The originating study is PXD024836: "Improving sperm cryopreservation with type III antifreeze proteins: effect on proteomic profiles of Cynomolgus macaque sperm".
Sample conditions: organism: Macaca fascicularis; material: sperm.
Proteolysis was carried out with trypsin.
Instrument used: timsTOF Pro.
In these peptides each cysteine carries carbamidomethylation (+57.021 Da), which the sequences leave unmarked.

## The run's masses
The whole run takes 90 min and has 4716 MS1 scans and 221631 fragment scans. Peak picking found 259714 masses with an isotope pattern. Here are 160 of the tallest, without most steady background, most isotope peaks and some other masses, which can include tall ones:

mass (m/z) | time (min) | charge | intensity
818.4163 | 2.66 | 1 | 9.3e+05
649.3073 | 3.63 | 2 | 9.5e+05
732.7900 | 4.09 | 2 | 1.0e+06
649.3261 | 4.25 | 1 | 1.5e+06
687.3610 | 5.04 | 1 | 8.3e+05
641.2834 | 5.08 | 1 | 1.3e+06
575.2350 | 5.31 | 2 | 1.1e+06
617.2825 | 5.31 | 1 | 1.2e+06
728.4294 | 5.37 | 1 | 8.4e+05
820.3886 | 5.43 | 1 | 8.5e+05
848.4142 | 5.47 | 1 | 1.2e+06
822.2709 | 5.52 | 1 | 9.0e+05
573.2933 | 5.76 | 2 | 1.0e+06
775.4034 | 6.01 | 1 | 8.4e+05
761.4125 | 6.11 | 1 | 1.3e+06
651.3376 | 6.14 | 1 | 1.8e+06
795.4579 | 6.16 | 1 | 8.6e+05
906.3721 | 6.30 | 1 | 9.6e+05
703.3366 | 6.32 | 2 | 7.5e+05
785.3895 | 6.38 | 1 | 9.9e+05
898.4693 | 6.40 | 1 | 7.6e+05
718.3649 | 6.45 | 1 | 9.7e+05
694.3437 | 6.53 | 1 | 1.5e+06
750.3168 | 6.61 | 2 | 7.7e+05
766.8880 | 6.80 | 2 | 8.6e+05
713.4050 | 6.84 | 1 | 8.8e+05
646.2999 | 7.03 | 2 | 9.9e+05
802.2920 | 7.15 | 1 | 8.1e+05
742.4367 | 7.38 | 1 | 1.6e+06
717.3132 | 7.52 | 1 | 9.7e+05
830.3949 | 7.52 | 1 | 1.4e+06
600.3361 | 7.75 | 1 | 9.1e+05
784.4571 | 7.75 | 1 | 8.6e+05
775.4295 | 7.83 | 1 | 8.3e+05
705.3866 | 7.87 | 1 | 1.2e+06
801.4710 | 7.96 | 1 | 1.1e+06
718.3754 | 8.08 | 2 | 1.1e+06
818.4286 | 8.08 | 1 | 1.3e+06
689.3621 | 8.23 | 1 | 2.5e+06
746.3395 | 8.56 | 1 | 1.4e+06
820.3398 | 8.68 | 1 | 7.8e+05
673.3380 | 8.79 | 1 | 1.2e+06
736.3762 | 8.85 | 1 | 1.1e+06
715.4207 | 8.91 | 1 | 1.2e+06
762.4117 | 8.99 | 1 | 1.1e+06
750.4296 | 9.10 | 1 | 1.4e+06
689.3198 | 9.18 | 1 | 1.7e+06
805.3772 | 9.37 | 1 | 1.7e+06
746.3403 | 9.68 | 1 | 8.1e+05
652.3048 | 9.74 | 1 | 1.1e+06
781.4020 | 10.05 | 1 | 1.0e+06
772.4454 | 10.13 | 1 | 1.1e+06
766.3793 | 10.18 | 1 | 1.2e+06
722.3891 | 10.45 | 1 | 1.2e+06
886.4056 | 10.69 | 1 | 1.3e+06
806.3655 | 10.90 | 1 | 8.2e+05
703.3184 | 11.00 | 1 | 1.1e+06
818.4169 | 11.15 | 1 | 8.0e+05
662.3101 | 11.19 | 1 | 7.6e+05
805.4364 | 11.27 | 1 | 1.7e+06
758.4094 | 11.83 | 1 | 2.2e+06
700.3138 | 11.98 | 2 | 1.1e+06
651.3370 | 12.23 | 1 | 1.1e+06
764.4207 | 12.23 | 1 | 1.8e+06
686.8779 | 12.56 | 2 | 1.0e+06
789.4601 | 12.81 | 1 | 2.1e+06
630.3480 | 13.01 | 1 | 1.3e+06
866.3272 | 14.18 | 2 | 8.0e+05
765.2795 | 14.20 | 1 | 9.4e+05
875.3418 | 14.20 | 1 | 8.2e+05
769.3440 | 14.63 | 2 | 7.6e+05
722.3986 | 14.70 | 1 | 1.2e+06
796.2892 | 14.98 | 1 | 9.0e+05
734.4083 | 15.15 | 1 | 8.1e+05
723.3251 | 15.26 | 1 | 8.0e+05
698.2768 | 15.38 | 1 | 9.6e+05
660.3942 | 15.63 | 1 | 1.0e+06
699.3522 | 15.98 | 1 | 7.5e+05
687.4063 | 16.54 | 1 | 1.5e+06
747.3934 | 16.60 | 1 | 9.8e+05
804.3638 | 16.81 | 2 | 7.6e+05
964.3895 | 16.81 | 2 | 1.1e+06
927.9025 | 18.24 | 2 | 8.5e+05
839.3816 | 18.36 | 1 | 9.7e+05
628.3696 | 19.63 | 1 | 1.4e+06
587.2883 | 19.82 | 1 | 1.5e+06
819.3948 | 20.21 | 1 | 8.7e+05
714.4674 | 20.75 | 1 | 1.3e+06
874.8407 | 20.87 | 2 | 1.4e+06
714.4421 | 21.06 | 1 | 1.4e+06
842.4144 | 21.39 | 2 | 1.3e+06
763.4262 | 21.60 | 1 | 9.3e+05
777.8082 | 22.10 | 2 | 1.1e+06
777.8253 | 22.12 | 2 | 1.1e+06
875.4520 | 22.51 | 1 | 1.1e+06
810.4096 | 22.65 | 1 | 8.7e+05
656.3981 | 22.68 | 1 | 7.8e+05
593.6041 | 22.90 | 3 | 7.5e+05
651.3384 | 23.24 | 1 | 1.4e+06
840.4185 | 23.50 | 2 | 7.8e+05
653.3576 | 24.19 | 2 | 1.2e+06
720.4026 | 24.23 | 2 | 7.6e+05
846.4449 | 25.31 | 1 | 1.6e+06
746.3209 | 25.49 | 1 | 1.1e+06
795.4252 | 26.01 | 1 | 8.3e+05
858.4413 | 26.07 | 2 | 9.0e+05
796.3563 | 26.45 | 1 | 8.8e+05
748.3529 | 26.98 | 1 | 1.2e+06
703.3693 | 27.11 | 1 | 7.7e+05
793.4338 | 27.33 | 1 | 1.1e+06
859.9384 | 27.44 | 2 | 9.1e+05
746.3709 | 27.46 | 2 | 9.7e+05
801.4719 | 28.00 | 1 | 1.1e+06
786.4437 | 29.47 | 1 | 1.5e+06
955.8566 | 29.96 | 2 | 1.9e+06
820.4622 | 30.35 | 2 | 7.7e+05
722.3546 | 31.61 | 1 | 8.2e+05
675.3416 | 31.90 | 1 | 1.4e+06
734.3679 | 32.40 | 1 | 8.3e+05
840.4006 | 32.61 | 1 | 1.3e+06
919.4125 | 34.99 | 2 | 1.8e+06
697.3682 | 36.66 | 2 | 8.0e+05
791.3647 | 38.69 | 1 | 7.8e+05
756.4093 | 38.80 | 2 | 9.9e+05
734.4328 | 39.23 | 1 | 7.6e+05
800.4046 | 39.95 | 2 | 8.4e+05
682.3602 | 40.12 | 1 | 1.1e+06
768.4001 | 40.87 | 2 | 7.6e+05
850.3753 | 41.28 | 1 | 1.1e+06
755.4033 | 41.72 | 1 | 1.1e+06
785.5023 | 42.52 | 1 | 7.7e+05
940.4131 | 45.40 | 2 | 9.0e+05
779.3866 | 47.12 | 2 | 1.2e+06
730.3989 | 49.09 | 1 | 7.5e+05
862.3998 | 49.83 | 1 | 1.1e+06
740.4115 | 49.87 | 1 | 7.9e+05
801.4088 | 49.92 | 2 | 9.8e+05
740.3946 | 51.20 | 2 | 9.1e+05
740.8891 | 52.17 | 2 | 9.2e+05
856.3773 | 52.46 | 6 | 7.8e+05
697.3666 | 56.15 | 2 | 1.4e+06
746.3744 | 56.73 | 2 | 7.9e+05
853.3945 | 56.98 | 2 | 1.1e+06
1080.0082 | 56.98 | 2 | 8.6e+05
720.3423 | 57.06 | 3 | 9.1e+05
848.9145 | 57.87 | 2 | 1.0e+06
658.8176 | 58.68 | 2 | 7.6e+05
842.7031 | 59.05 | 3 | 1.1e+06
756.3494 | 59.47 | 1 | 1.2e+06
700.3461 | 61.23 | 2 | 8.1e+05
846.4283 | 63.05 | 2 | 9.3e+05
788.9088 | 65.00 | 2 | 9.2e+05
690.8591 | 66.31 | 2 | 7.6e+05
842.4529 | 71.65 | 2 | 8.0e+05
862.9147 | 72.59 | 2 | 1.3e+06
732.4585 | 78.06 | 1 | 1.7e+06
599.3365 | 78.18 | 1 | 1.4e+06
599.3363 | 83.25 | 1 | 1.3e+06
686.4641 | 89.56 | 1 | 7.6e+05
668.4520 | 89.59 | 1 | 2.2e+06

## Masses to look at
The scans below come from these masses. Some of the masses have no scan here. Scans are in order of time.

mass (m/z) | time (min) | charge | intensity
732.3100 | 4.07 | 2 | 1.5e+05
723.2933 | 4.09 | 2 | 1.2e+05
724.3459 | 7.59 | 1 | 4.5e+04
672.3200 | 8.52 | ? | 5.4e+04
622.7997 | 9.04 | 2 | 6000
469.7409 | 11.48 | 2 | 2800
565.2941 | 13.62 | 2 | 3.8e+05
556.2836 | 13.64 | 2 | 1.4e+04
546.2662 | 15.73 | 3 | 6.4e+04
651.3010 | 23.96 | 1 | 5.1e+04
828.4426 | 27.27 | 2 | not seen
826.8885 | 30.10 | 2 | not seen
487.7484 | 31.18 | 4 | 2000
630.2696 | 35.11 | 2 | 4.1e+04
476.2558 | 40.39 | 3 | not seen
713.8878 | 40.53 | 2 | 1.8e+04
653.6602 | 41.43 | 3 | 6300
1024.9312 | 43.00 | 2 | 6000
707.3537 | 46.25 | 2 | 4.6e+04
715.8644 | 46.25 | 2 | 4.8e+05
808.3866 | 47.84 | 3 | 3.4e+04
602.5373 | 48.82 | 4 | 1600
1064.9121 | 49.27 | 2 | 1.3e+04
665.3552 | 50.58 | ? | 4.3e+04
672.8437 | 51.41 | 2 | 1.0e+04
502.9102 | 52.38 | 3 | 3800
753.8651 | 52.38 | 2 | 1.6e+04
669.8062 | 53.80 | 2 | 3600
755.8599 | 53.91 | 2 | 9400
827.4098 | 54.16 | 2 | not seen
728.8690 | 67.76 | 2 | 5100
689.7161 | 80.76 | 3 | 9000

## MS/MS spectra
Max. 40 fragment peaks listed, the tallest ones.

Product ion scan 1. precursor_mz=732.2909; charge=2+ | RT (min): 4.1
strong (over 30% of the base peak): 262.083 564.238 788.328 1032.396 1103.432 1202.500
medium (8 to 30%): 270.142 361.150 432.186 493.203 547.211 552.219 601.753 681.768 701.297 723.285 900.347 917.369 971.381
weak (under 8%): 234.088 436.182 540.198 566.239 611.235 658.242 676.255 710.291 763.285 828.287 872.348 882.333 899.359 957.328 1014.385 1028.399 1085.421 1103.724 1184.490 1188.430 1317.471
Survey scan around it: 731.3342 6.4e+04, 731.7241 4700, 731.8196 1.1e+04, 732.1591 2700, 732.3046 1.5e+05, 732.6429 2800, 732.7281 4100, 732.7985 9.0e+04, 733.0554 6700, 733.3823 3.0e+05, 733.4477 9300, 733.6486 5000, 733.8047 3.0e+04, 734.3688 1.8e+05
Likeliest peptide: TCVADESHAGCEK
Estimated confidence: 99%
Fragment annotation:
1103.43: y10
1032.40: y9
1202.50: y11
788.33: y7
262.08: b2
564.24: y5
361.15: b3
493.20: y4
917.37: y8
701.30: y6
681.77: y12(2+)
601.75: y11(2+)
723.29: prec-H2O(2+)
432.19: b4
547.21: b5
900.35: b8
971.38: b9
552.22: y10(2+)
1085.42: y10-H2O
436.18: y3
899.36: y8-H2O
234.09: a2
1028.40: b10
872.35: a8
676.26: b6
882.33: b8-H2O
1184.49: y11-H2O
1317.47: b12
1014.39: y9-H2O
763.29: b7
1188.43: b11
658.24: b6-H2O

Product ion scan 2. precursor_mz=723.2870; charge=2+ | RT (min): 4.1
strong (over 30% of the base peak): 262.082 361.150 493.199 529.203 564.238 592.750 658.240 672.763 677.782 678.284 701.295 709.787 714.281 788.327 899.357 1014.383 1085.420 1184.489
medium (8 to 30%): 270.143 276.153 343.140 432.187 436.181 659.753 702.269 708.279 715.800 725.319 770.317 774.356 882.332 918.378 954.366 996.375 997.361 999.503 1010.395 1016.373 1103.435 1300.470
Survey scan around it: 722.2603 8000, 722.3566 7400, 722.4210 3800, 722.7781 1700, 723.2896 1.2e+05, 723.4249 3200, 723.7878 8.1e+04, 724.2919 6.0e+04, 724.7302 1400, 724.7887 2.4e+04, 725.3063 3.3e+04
Relative to scan 1, this peptide measures about 18.01 Da lighter. The peaks in common include scan 1's b2, b3, b4, y3, y4, y5, y6 and y7. Shifted by that mass: that scan's b6 to 658.24, b8 to 882.33, b10 to 1010.40, y8 to 899.36, y9 to 1014.38.
Likeliest peptide: TCVADE[-18.0106]SHAGCEK
Estimated confidence: 70%
Competing matches: TCVAD[-18.0106]ESHAGCEK - 10%; TCVADES[-18.0106]HAGCEK - 5%
Fragment annotation for the first candidate:
1085.42: y10
788.33: y7
714.28: prec-H2O(2+)
564.24: y5
701.30: y6
1184.49: y11
899.36: y8
658.24: b6
1014.38: y9
493.20: y4
529.20: b5-H2O
592.75: y11(2+)
361.15: b3
262.08: b2
672.76: y12(2+)
436.18: y3
882.33: b8
770.32: y7-H2O
276.15: y2
343.14: b3-H2O
432.19: b4
996.38: y9-H2O
1010.40: b10
997.36: y9-NH3

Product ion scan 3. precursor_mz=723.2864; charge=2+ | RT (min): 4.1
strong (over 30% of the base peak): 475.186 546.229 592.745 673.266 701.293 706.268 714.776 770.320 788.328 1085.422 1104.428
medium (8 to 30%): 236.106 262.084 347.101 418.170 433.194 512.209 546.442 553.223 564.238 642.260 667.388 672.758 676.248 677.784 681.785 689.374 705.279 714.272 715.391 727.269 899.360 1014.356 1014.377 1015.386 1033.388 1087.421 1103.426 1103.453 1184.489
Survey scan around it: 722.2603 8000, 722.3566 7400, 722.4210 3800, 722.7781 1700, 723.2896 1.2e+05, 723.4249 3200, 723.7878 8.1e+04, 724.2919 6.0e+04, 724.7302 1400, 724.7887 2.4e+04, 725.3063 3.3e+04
Likeliest peptide: TCVADESHAGCE[-18.0106]K
Estimated confidence: 45%
Competing matches: TCVADES[-18.0106]HAGCEK - 30%; TCVADE[-18.0106]SHAGCEK - 10%
Fragment annotation for the first candidate:
1085.42: y10
546.23: y5
714.78: prec-NH3(2+)
475.19: y4
770.32: y7
592.75: y11(2+)
899.36: y8
262.08: b2
1184.49: y11
672.76: y12(2+)
1015.39: y9 M+1
1014.38: y9
418.17: y3
676.25: b6
714.27: prec-H2O(2+)

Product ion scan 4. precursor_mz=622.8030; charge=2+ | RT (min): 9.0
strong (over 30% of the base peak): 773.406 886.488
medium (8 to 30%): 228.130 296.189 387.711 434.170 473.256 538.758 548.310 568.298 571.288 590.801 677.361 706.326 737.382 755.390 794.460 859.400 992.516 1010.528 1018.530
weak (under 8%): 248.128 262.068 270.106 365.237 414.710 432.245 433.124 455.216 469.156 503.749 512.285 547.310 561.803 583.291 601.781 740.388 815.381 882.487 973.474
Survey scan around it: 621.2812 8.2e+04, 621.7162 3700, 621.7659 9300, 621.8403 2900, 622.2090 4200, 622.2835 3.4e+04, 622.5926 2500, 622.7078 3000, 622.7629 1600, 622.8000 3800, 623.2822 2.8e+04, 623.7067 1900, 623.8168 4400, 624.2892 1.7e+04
Likeliest peptide: SM[+15.9949]ESLIHHFK
Estimated confidence: 60%
Fragment annotation:
794.46: y6
992.52: y8-H2O
568.30: y4
1010.53: y8
432.25: y7-H2O(2+)

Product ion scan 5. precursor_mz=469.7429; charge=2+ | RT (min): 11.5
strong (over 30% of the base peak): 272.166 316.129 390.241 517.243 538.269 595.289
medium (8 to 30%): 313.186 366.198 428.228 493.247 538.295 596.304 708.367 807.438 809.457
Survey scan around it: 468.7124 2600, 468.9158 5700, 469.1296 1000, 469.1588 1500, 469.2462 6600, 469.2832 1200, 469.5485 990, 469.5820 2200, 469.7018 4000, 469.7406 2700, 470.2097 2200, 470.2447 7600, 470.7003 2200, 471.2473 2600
Likeliest peptide: MVLGHEPR
Estimated confidence: 99%
Fragment annotation:
595.29: y5
538.27: y4
708.37: y6
807.44: y7

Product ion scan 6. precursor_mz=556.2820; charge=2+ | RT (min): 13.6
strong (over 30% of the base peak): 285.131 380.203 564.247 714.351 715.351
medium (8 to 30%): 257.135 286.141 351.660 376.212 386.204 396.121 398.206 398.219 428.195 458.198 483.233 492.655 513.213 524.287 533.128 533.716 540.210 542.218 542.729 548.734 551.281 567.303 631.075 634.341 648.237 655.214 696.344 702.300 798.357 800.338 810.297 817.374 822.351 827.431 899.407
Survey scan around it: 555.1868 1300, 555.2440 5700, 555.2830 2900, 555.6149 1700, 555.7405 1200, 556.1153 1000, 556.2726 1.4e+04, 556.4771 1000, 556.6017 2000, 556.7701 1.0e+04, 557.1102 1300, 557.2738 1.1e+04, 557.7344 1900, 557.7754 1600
Likeliest peptide: HFIPQMT[-18.0106]AGK
Estimated confidence: 30%
Fragment annotation:
380.20: b3-H2O
714.35: y7
285.13: b2
398.22: b3
827.43: y8
483.23: b9(2+)
696.34: y7-H2O
257.14: a2

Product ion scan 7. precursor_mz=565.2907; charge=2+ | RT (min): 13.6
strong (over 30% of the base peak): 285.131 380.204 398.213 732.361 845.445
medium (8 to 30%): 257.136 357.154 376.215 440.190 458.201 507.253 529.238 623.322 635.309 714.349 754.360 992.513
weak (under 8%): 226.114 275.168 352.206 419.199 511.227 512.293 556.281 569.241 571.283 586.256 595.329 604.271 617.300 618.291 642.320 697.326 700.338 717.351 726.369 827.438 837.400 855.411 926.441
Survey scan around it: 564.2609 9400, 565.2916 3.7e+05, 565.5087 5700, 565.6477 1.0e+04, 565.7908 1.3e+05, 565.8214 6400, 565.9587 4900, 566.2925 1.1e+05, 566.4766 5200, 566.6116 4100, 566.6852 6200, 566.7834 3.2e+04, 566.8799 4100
Likeliest peptide: HFIPQMTAGK
Estimated confidence: 99%
Fragment annotation:
732.36: y7
380.20: b3-H2O
398.21: b3
285.13: b2
845.45: y8
623.32: b5
257.14: a2
507.25: y5
376.22: y4
458.20: PQMT internal
992.51: y9
714.35: y7-H2O
635.31: y6
754.36: b6
529.24: PQMTA internal
357.15: PQM internal
226.11: PQ internal
275.17: y3
837.40: b7-H2O
926.44: b8
617.30: y6-H2O
586.26: PQMTAG internal
419.20: b7-H2O(2+)
827.44: y8-H2O
855.41: b7
595.33: a5
556.28: prec-H2O(2+)
726.37: a6

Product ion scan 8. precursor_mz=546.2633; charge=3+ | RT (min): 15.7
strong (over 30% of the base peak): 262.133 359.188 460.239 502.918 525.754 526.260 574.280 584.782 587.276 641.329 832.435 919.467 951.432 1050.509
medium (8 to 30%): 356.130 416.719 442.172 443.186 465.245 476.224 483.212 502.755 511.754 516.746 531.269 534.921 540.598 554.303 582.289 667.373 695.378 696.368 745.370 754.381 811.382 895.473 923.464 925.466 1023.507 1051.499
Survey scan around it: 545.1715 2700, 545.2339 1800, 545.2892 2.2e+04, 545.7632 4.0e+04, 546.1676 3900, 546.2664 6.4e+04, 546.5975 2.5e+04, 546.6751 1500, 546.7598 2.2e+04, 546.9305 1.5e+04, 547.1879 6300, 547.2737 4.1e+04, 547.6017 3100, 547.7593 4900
Likeliest peptide: MSHLGRPDGVPMPDK
Estimated confidence: 90%
Fragment annotation:
359.19: y3
587.28: y5
641.33: y12(2+)
584.78: y11(2+)
526.26: b10(2+) M+1
574.28: b11(2+)
525.75: b10(2+)
1050.51: b10
262.13: y2
951.43: b9
540.60: prec-NH3(3+)
476.22: b9(2+)
356.13: b3
516.75: b10-H2O(2+)

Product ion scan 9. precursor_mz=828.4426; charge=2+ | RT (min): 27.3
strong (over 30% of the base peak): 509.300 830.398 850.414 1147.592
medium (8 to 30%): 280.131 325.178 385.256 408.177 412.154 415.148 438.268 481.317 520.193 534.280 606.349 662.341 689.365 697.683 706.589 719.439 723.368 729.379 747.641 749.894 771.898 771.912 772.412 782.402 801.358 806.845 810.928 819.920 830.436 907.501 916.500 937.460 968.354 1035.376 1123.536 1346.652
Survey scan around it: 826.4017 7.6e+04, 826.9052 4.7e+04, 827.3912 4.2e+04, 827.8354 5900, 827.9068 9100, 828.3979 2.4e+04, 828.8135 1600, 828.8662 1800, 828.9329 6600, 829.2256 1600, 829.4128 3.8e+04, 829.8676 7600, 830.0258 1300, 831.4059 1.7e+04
Likeliest peptide: LPVQAPLSTSQSVSNK
Estimated confidence: 99%
Fragment annotation:
509.30: b5
1147.59: y11
850.41: y8
438.27: b4
937.46: y9
606.35: b6
662.34: y6
819.92: prec-NH3(2+)
719.44: b7
772.41: y15(2+) M+1
907.50: b9
723.37: y14(2+)
534.28: y5
771.91: y15(2+)

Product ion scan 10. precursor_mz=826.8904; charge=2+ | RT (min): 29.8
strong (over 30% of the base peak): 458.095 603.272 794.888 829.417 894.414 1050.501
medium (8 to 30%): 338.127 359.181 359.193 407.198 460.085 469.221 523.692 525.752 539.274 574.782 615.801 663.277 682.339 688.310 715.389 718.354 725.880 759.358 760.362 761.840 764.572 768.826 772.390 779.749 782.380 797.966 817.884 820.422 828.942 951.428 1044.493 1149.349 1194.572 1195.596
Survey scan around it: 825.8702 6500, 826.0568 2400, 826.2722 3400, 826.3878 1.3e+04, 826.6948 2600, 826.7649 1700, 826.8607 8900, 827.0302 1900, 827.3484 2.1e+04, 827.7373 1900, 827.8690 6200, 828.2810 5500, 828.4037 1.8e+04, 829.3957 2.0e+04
Compared with scan 8, the neutral mass is about 16.00 Da heavier. Shared peaks include scan 8's b9, b10, b10(2+) and y3. Moved by the same mass: that scan's y5 to 603.27.
Likeliest peptide: MSHLGRPDGVPM[+15.9949]PDK
Estimated confidence: 75%
Fragment annotation:
794.89: prec-CH4SO(2+)
603.27: y5
894.41: b8
1050.50: b10
539.27: y5-CH4SO
817.88: prec-H2O(2+)
338.13: b3-H2O
359.19: y3
525.75: b10(2+)
469.22: b4
682.34: b6
951.43: b9
759.36: y7

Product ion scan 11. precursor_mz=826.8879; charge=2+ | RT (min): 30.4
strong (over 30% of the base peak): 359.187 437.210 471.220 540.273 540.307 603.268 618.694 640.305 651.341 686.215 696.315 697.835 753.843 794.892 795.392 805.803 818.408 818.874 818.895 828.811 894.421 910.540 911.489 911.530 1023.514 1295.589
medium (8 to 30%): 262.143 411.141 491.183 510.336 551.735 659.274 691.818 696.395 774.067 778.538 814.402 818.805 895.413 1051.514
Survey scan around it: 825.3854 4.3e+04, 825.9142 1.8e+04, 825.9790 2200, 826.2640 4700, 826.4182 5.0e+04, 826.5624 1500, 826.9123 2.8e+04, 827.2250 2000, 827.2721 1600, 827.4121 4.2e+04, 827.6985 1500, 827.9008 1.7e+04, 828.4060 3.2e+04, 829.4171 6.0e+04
Likeliest peptide: no peptide assigned

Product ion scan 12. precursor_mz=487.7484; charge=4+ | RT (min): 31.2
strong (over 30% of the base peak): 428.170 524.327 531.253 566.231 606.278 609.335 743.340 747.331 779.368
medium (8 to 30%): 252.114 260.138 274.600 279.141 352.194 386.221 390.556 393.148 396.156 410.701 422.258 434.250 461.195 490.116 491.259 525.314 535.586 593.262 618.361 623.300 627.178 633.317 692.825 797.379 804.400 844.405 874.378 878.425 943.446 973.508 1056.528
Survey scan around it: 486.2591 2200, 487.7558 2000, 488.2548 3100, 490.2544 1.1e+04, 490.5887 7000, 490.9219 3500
Likeliest peptide: LTIHSGPEGLSIHDGTWK
Estimated confidence: 90%
Fragment annotation:
743.34: y6
606.28: y5
609.34: b6
943.45: y8
352.19: TIH internal
1056.53: y9
491.26: y4

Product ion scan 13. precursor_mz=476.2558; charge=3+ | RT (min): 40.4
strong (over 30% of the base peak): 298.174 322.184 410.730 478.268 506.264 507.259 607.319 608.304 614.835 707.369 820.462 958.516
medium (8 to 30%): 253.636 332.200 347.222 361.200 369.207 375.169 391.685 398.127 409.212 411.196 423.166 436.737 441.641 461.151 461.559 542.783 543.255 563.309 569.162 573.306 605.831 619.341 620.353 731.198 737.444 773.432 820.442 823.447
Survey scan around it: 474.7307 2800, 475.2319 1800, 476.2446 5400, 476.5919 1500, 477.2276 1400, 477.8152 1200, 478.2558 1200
Likeliest peptide: TPSLAHLVTCLSK
Estimated confidence: 99%
Fragment annotation:
608.30: y5
707.37: y6
322.18: LAH internal
820.46: y7
506.26: y9-NH3(2+)
298.17: PSL internal
614.84: y11(2+)
507.26: y4
607.32: b6
410.73: y7(2+)
347.22: y3
605.83: y11-H2O(2+)
375.17: TCL internal

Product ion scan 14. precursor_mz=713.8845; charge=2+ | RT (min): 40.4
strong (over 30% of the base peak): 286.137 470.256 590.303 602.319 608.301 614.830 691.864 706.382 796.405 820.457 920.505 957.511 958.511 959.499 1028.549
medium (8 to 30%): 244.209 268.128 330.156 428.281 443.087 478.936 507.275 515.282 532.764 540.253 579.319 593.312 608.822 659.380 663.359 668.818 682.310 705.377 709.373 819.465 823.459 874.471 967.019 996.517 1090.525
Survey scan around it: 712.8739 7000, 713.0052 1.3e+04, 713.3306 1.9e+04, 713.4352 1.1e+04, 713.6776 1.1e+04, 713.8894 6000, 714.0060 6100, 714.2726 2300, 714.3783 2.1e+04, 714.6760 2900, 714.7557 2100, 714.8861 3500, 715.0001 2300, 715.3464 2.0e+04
Same neutral mass as scan 13, at another charge and at about the same time. Recurring here: that scan's y5, y7 and y11(2+).
Likeliest peptide: TPSLAHLVTCLSK
Estimated confidence: 98%
Fragment annotation:
820.46: y7
1028.55: y9
608.30: y5
470.26: b5
286.14: b3
614.83: y11(2+)
920.51: b9
957.51: y8
819.47: b8
663.36: y12(2+)
705.38: prec-NH3(2+)
268.13: b3-H2O

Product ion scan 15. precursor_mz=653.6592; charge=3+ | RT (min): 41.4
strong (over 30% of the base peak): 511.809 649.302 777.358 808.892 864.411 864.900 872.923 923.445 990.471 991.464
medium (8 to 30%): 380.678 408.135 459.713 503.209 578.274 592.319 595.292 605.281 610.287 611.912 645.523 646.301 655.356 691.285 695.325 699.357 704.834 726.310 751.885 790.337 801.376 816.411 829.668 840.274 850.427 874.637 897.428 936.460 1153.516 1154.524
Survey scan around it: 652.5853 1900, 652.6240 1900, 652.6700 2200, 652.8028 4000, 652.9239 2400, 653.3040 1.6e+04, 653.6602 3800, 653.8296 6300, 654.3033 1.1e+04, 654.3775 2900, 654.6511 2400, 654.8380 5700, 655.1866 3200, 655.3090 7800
Likeliest peptide: LTQINVHYGGVQNLCSR
Estimated confidence: 90%
Fragment annotation:
872.92: y15(2+)
808.89: y14(2+)
923.45: y16(2+)
777.36: y6
649.30: y5
864.41: y15-NH3(2+)
990.47: y9
695.33: y12(2+)

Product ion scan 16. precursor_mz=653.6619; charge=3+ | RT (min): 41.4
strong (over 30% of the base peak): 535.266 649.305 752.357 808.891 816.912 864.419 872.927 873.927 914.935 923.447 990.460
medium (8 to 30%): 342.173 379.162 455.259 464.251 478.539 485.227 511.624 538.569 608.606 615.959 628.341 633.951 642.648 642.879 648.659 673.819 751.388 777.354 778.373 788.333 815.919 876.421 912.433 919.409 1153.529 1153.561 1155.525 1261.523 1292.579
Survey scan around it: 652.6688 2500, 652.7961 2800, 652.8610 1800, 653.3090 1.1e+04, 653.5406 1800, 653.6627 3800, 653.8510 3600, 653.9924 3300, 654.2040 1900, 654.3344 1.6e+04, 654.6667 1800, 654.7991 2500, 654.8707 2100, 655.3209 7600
Same precursor as scan 15 and at about the same time. Shared peaks include that scan's y5, y6, y9, y14(2+), y15(2+) and y16(2+).
Likeliest peptide: LTQINVHYGGVQNLCSR
Estimated confidence: 99%
Fragment annotation:
923.45: y16(2+)
808.89: y14(2+)
752.36: y13(2+)
864.42: y15-NH3(2+)
649.31: y5
872.93: y15(2+)
914.94: y16-NH3(2+)
535.27: y4
990.46: y9
777.35: y6
876.42: y7
342.17: VQN internal
1153.53: y10
455.26: QINV internal

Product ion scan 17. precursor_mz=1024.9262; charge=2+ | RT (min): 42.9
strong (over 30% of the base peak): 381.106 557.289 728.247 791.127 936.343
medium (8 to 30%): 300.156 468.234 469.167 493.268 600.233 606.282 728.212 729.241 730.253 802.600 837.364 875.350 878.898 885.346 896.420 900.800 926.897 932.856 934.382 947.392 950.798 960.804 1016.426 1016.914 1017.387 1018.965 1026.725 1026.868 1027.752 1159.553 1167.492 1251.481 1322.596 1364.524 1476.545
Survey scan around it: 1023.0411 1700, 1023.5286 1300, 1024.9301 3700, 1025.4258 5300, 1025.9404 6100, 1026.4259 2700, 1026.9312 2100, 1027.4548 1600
Likeliest peptide: LADVSAQDFSMRPSYSDC
Estimated confidence: 90%
Fragment annotation:
728.25: y6
381.11: y3
557.29: b6
926.90: b17-H2O(2+)
1016.43: prec-NH3(2+)
932.86: y16(2+)
875.35: y15(2+)
468.23: b5-H2O
300.16: b3
1364.52: y11

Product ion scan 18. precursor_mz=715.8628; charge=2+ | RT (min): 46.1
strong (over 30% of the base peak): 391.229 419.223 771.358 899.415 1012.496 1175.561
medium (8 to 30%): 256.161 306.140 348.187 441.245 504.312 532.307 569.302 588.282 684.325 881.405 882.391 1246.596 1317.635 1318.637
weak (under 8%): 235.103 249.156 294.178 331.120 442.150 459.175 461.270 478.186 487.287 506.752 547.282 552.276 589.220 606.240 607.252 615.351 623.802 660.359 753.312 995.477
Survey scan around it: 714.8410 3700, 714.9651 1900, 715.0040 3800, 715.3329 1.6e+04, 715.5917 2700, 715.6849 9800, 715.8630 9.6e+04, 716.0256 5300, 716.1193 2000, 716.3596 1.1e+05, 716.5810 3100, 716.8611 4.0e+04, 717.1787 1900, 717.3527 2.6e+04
Likeliest peptide: IAAYIQSDQFFK
Estimated confidence: 99%
Fragment annotation:
899.42: y7
1012.50: y8
771.36: y6
419.22: b4
1175.56: y9
391.23: a4
1246.60: y10
882.39: y7-NH3
256.16: b3
569.30: y4
684.33: y5
881.41: y7-H2O
532.31: b5
441.25: y3
1318.64: y11 M+1
504.31: a5
306.14: AAY internal
1317.64: y11
348.19: AYI internal
588.28: y9(2+)
506.75: y8(2+)
294.18: y2
623.80: y10(2+)
552.28: y4-NH3
995.48: y8-NH3
235.10: AY internal
331.12: QSD internal
459.18: QSDQ internal
660.36: b6
478.19: SDQF internal

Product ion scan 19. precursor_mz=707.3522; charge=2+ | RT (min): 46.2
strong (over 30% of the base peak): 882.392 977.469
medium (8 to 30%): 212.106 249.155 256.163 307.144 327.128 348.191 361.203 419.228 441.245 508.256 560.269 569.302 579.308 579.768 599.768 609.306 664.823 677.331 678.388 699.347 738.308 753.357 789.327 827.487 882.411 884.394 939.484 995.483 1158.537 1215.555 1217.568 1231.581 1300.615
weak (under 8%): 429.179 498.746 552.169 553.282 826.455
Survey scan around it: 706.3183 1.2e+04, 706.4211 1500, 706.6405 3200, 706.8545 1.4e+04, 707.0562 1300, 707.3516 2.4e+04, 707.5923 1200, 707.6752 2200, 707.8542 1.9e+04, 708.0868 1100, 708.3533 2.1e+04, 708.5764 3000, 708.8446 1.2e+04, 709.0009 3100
Relative to scan 18, the neutral mass is about 17.02 Da lighter. Recurring here: scan 18's b3, b4, y3 and y4. Moved by the same mass, divided by the ion's charge: scan 18's y7 to 882.39, y8 to 995.48, y9 to 1158.54, y9(2+) to 579.77, y11 to 1300.62.
Likeliest peptide: IAAYIQ[-17.0265]SDQFFK
Estimated confidence: 70%
Fragment annotation:
882.39: y7
977.47: y8-H2O
995.48: y8
256.16: b3
569.30: y4
1158.54: y9
441.25: y3
348.19: AYI internal
579.77: y9(2+)
753.36: y6-H2O
419.23: b4
1300.62: y11

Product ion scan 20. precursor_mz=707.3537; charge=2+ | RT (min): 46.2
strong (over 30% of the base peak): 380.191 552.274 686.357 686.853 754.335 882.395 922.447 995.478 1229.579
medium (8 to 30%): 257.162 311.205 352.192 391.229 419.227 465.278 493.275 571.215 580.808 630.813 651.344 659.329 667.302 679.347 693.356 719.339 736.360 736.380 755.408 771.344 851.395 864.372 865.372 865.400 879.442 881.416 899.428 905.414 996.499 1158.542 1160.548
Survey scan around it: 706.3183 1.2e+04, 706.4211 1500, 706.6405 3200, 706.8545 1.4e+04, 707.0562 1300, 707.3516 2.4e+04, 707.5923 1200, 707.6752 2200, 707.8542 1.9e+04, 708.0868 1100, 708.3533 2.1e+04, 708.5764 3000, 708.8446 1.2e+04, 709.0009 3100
Relative to scan 18, the neutral mass is about 17.02 Da lighter. Recurring here: that scan's b4. Moved by the same mass: scan 18's y4 to 552.27, y5 to 667.30, y6 to 754.34, y7 to 882.40, y8 to 995.48.
Likeliest peptide: IAAYIQSDQ[-17.0265]FFK
Estimated confidence: 70%
Fragment annotation:
552.27: y4
882.40: y7
995.48: y8
754.34: y6
1229.58: y10
419.23: b4
391.23: a4
1158.54: y9
667.30: y5
865.37: y7-NH3

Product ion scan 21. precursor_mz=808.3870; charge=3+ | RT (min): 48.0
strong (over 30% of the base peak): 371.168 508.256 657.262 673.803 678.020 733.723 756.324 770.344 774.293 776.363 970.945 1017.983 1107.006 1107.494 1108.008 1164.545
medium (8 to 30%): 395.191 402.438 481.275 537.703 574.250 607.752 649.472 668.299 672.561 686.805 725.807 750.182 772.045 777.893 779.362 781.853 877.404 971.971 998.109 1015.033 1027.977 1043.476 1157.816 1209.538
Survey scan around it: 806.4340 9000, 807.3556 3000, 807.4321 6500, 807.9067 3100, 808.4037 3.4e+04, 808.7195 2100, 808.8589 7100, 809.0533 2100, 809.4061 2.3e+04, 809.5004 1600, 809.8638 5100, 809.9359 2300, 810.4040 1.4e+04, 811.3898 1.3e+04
Likeliest peptide: PLCIDGNPVLLSHHNVM[+15.9949]GDYR
Estimated confidence: 55%
Fragment annotation:
1107.01: y19(2+)
770.34: b7
756.32: y6
1017.98: y18-H2O(2+)
371.17: b3
657.26: y5
1043.48: b19(2+)
607.75: y10-NH3(2+)

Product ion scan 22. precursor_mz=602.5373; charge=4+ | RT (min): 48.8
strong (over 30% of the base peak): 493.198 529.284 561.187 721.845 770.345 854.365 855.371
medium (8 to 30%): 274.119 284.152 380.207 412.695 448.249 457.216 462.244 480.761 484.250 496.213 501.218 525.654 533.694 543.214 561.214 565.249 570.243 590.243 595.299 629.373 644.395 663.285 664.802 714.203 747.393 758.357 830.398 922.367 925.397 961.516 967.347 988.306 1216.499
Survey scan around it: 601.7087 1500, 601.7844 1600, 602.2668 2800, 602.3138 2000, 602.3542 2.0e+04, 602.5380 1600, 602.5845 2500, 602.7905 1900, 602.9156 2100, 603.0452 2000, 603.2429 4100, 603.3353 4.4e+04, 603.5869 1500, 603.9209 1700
Likeliest peptide: none found

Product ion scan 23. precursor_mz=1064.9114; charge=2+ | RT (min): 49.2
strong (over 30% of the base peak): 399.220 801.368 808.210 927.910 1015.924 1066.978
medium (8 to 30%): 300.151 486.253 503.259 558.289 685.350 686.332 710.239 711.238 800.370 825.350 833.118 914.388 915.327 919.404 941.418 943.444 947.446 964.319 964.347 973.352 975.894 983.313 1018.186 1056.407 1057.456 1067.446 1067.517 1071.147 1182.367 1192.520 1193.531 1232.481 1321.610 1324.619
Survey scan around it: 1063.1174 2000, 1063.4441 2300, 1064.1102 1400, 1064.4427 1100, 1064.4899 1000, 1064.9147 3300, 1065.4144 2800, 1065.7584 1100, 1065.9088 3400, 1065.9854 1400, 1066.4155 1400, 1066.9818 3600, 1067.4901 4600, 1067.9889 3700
Compared with scan 17, this peptide measures about 79.97 Da heavier. Shared peaks include that scan's b3. Moved by the same mass, divided by the ion's charge: that scan's y6 to 808.21, y15(2+) to 915.33.
Likeliest peptide: LADVSAQDFSMRPS[+79.9663]YSDC
Estimated confidence: 55%
Competing matches: LADVSAQDFSMRPSYS[+79.9663]DC - 45%
Fragment annotation for the first candidate:
1015.92: prec-H3PO4(2+)
808.21: y6
399.22: b4
800.37: b8
300.15: b3
486.25: b5
685.35: b7
710.24: y6-H3PO4
964.35: y16-NH3(2+)
1056.41: prec-NH3(2+)
975.89: b17(2+)
947.45: b9
915.33: y15(2+)
1182.37: y9
1321.61: b12
964.32: y7

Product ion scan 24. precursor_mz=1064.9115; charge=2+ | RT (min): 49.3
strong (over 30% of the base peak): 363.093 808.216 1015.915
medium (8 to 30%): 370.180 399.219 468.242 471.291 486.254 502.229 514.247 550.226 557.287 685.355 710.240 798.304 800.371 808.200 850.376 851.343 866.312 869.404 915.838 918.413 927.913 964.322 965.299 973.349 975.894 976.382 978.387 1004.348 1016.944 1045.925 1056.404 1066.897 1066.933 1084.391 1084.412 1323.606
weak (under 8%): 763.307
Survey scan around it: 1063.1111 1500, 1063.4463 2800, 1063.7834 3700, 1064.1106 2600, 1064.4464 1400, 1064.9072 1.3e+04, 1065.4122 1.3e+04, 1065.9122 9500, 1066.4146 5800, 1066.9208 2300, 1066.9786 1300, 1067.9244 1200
Likeliest peptide: LADVSAQDFSMRPSYS[+79.9663]DC
Estimated confidence: 75%
Competing matches: LADVSAQDFSMRPS[+79.9663]YSDC - 10%; LADVSAQDFS[+79.9663]MRPSYSDC - 5%
Fragment annotation for the first candidate:
1015.92: prec-H3PO4(2+)
808.22: y6
363.09: y3-H3PO4
964.32: y7
1056.40: prec-NH3(2+)
557.29: b6
710.24: y6-H3PO4
869.40: b16-H3PO4(2+)
486.25: b5
468.24: b5-H2O
1084.41: y9-H3PO4
399.22: b4
800.37: b8
685.36: b7
975.89: b17(2+)

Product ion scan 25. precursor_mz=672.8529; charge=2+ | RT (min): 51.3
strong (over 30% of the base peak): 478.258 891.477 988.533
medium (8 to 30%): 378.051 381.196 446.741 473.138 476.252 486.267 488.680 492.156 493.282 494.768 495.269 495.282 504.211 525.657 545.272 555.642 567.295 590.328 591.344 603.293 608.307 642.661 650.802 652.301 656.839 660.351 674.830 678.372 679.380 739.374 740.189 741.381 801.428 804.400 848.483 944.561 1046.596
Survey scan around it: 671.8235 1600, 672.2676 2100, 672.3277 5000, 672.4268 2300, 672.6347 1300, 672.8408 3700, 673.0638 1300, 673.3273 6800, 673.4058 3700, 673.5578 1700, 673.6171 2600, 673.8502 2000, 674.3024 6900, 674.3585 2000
Likeliest peptide: ENLPNVSLPSFK
Estimated confidence: 90%
Fragment annotation:
988.53: y9
478.26: y4
891.48: y8
678.37: y6
494.77: y9(2+)
660.35: y6-H2O
591.34: y5

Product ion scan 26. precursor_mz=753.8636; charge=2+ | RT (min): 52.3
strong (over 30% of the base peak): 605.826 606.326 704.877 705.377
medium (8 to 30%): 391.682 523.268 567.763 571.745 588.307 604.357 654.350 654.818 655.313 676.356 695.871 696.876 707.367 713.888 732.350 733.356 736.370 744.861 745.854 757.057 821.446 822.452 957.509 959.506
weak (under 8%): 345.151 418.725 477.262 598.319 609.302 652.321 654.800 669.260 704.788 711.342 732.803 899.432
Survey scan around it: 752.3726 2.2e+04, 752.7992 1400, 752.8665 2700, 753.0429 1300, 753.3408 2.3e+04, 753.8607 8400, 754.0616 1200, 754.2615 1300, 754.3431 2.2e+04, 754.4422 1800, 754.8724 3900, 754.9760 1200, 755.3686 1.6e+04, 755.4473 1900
Likeliest peptide: TPS[+79.9663]LAHLVTCLSK
Estimated confidence: 45%
Fragment annotation:
705.38: prec-H3PO4(2+) M+1
704.88: prec-H3PO4(2+)
606.33: y11-H3PO4(2+) M+1
605.83: y11-H3PO4(2+)
654.82: y11(2+)
707.37: y6
957.51: y8
744.86: prec-H2O(2+)
654.35: y12-H3PO4(2+)
588.31: b11-H3PO4(2+)
391.68: b7-H2O(2+)
899.43: b8

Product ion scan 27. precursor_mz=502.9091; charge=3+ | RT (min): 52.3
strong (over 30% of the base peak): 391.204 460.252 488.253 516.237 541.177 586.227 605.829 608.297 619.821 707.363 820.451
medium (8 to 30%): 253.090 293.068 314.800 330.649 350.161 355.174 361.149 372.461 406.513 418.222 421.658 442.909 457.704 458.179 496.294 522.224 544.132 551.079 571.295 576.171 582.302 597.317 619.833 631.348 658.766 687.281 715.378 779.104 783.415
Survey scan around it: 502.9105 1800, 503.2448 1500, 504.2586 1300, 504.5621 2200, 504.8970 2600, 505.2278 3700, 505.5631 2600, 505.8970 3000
Likeliest peptide: no confident match

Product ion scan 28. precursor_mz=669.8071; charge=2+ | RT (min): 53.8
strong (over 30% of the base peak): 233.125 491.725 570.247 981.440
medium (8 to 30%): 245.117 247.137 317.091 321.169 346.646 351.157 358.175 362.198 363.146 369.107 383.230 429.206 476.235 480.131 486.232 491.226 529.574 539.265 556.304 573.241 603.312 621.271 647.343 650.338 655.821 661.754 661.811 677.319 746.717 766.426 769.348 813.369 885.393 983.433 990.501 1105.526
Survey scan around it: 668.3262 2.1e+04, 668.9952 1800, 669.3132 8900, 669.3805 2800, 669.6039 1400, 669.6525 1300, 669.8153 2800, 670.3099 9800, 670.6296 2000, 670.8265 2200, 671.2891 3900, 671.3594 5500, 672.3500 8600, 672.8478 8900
Likeliest peptide: no reliable match

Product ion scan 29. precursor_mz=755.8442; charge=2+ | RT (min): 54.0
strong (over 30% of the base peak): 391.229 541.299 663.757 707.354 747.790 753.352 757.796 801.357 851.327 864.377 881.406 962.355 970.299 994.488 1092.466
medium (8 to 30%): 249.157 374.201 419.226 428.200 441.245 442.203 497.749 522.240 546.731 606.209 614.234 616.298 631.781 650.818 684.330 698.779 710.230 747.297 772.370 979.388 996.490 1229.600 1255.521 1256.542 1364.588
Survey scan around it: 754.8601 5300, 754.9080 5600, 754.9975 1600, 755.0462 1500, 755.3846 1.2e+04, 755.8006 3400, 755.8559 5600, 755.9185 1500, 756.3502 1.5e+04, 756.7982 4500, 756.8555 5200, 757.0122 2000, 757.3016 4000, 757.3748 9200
Relative to scan 18, the neutral mass is about 79.96 Da heavier. Shared peaks include scan 18's b4, y3 and y5. Moved by the same mass, divided by the ion's charge: that scan's y6 to 851.33, y7 to 979.39, y8 to 1092.47, y8(2+) to 546.73, y9 to 1255.52.
Likeliest peptide: IAAYIQS[+79.9663]DQFFK
Estimated confidence: 98%
Fragment annotation:
1092.47: y8
994.49: y8-H3PO4
881.41: y7-H3PO4
391.23: a4
753.35: y6-H3PO4
851.33: y6
962.36: y7-NH3
979.39: y7
419.23: b4
441.25: y3
497.75: y8-H3PO4(2+)
546.73: y8(2+)
1364.59: b11
684.33: y5
1255.52: y9

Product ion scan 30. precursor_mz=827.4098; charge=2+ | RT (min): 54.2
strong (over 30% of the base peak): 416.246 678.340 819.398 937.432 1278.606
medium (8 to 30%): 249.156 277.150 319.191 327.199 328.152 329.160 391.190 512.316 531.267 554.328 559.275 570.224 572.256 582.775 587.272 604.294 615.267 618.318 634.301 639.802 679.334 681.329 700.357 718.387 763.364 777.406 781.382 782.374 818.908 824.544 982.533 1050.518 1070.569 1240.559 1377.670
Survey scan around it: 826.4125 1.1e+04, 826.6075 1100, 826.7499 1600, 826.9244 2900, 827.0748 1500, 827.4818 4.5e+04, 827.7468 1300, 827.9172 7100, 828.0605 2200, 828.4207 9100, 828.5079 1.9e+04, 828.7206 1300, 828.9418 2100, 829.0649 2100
Likeliest peptide: YLVNNICVFDPTAK
Estimated confidence: 99%
Fragment annotation:
937.43: y8
678.34: y6
416.25: y4
1278.61: y11
700.36: b6-NH3
604.29: b5
531.27: y5
587.27: b5-NH3
818.91: prec-NH3(2+)
1377.67: y12
249.16: a2
777.41: y7
277.15: b2
639.80: y11(2+)
1050.52: y9
327.20: LVN internal
319.19: y3
582.78: y10(2+)

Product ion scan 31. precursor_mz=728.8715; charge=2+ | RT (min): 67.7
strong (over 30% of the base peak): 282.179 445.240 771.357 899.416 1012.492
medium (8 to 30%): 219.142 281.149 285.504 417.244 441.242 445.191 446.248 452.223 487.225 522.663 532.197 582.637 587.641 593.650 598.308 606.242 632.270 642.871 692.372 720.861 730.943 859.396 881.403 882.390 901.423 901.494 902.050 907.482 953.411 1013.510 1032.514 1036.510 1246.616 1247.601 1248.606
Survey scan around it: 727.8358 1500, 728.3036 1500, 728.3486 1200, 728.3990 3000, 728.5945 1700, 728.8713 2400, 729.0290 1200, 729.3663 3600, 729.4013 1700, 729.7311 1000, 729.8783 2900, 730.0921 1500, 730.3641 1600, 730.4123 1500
Against scan 18, the neutral mass is about 26.02 Da heavier. Shared peaks include scan 18's y3, y6, y7, y8 and y10. Shifted by that mass: that scan's b3 to 282.18, b4 to 445.24.
Likeliest peptide: [+26.0157]-IAAYIQSDQFFK
Estimated confidence: 90%
Fragment annotation:
899.42: y7
445.24: b4
771.36: y6
1012.49: y8
282.18: b3
881.40: y7-H2O
1246.62: y10
882.39: y7-NH3
417.24: a4
441.24: y3

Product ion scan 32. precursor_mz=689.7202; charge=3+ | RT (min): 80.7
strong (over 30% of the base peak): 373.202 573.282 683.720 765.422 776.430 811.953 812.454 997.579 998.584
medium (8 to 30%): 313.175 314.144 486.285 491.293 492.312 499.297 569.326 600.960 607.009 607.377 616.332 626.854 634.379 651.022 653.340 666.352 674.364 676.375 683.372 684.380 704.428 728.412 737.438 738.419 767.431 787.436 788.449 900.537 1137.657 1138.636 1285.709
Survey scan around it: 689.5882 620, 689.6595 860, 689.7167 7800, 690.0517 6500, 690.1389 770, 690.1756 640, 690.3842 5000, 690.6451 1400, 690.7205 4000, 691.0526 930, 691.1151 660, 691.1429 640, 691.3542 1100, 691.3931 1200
Likeliest peptide: VMTIAPGLFGT[-18.0106]PLLTSLPEK
Estimated confidence: 35%
Fragment annotation:
776.43: y15(2+)
765.42: b8-H2O
812.45: y16(2+) M+1
998.58: y9 M+1
373.20: y3
997.58: y9
811.95: y16(2+)
683.72: prec-H2O(3+)
499.30: y9(2+)
767.43: y15-H2O(2+)
674.36: y6
314.14: b3-H2O
486.29: y4
1137.66: y11
787.44: y7
900.54: y8
569.33: y11(2+)

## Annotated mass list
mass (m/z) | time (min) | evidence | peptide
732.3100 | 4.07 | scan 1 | TCVADESHAGCEK
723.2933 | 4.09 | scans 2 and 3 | TCVADE[-18.0106]SHAGCEK (site uncertain)
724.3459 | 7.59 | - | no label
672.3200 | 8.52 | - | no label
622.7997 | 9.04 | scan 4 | SM[+15.9949]ESLIHHFK (uncertain)
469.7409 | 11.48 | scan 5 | MVLGHEPR
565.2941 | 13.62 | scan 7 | HFIPQMTAGK
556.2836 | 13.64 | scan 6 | HFIPQMT[-18.0106]AGK (only a guess)
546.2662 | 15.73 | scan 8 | MSHLGRPDGVPMPDK
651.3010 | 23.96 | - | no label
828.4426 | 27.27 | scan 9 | LPVQAPLSTSQSVSNK
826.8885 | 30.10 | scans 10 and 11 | MSHLGRPDGVPM[+15.9949]PDK (uncertain)
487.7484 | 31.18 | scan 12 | LTIHSGPEGLSIHDGTWK
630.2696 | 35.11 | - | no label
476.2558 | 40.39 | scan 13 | TPSLAHLVTCLSK
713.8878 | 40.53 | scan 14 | TPSLAHLVTCLSK
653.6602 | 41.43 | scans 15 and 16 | LTQINVHYGGVQNLCSR
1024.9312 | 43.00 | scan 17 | LADVSAQDFSMRPSYSDC
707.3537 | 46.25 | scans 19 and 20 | IAAYIQ[-17.0265]SDQFFK (uncertain)
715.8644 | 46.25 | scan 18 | IAAYIQSDQFFK
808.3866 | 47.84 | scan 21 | PLCIDGNPVLLSHHNVM[+15.9949]GDYR (uncertain)
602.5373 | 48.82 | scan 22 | no label
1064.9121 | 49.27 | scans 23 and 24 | LADVSAQDFSMRPSYS[+79.9663]DC (site uncertain)
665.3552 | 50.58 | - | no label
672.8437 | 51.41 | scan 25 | ENLPNVSLPSFK
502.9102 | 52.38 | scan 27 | no label
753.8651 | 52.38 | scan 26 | TPS[+79.9663]LAHLVTCLSK (only a guess)
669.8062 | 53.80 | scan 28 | no label
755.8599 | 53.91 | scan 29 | IAAYIQS[+79.9663]DQFFK
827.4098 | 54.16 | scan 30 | YLVNNICVFDPTAK
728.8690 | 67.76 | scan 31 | [+26.0157]-IAAYIQSDQFFK
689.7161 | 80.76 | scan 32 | VMTIAPGLFGT[-18.0106]PLLTSLPEK (only a guess)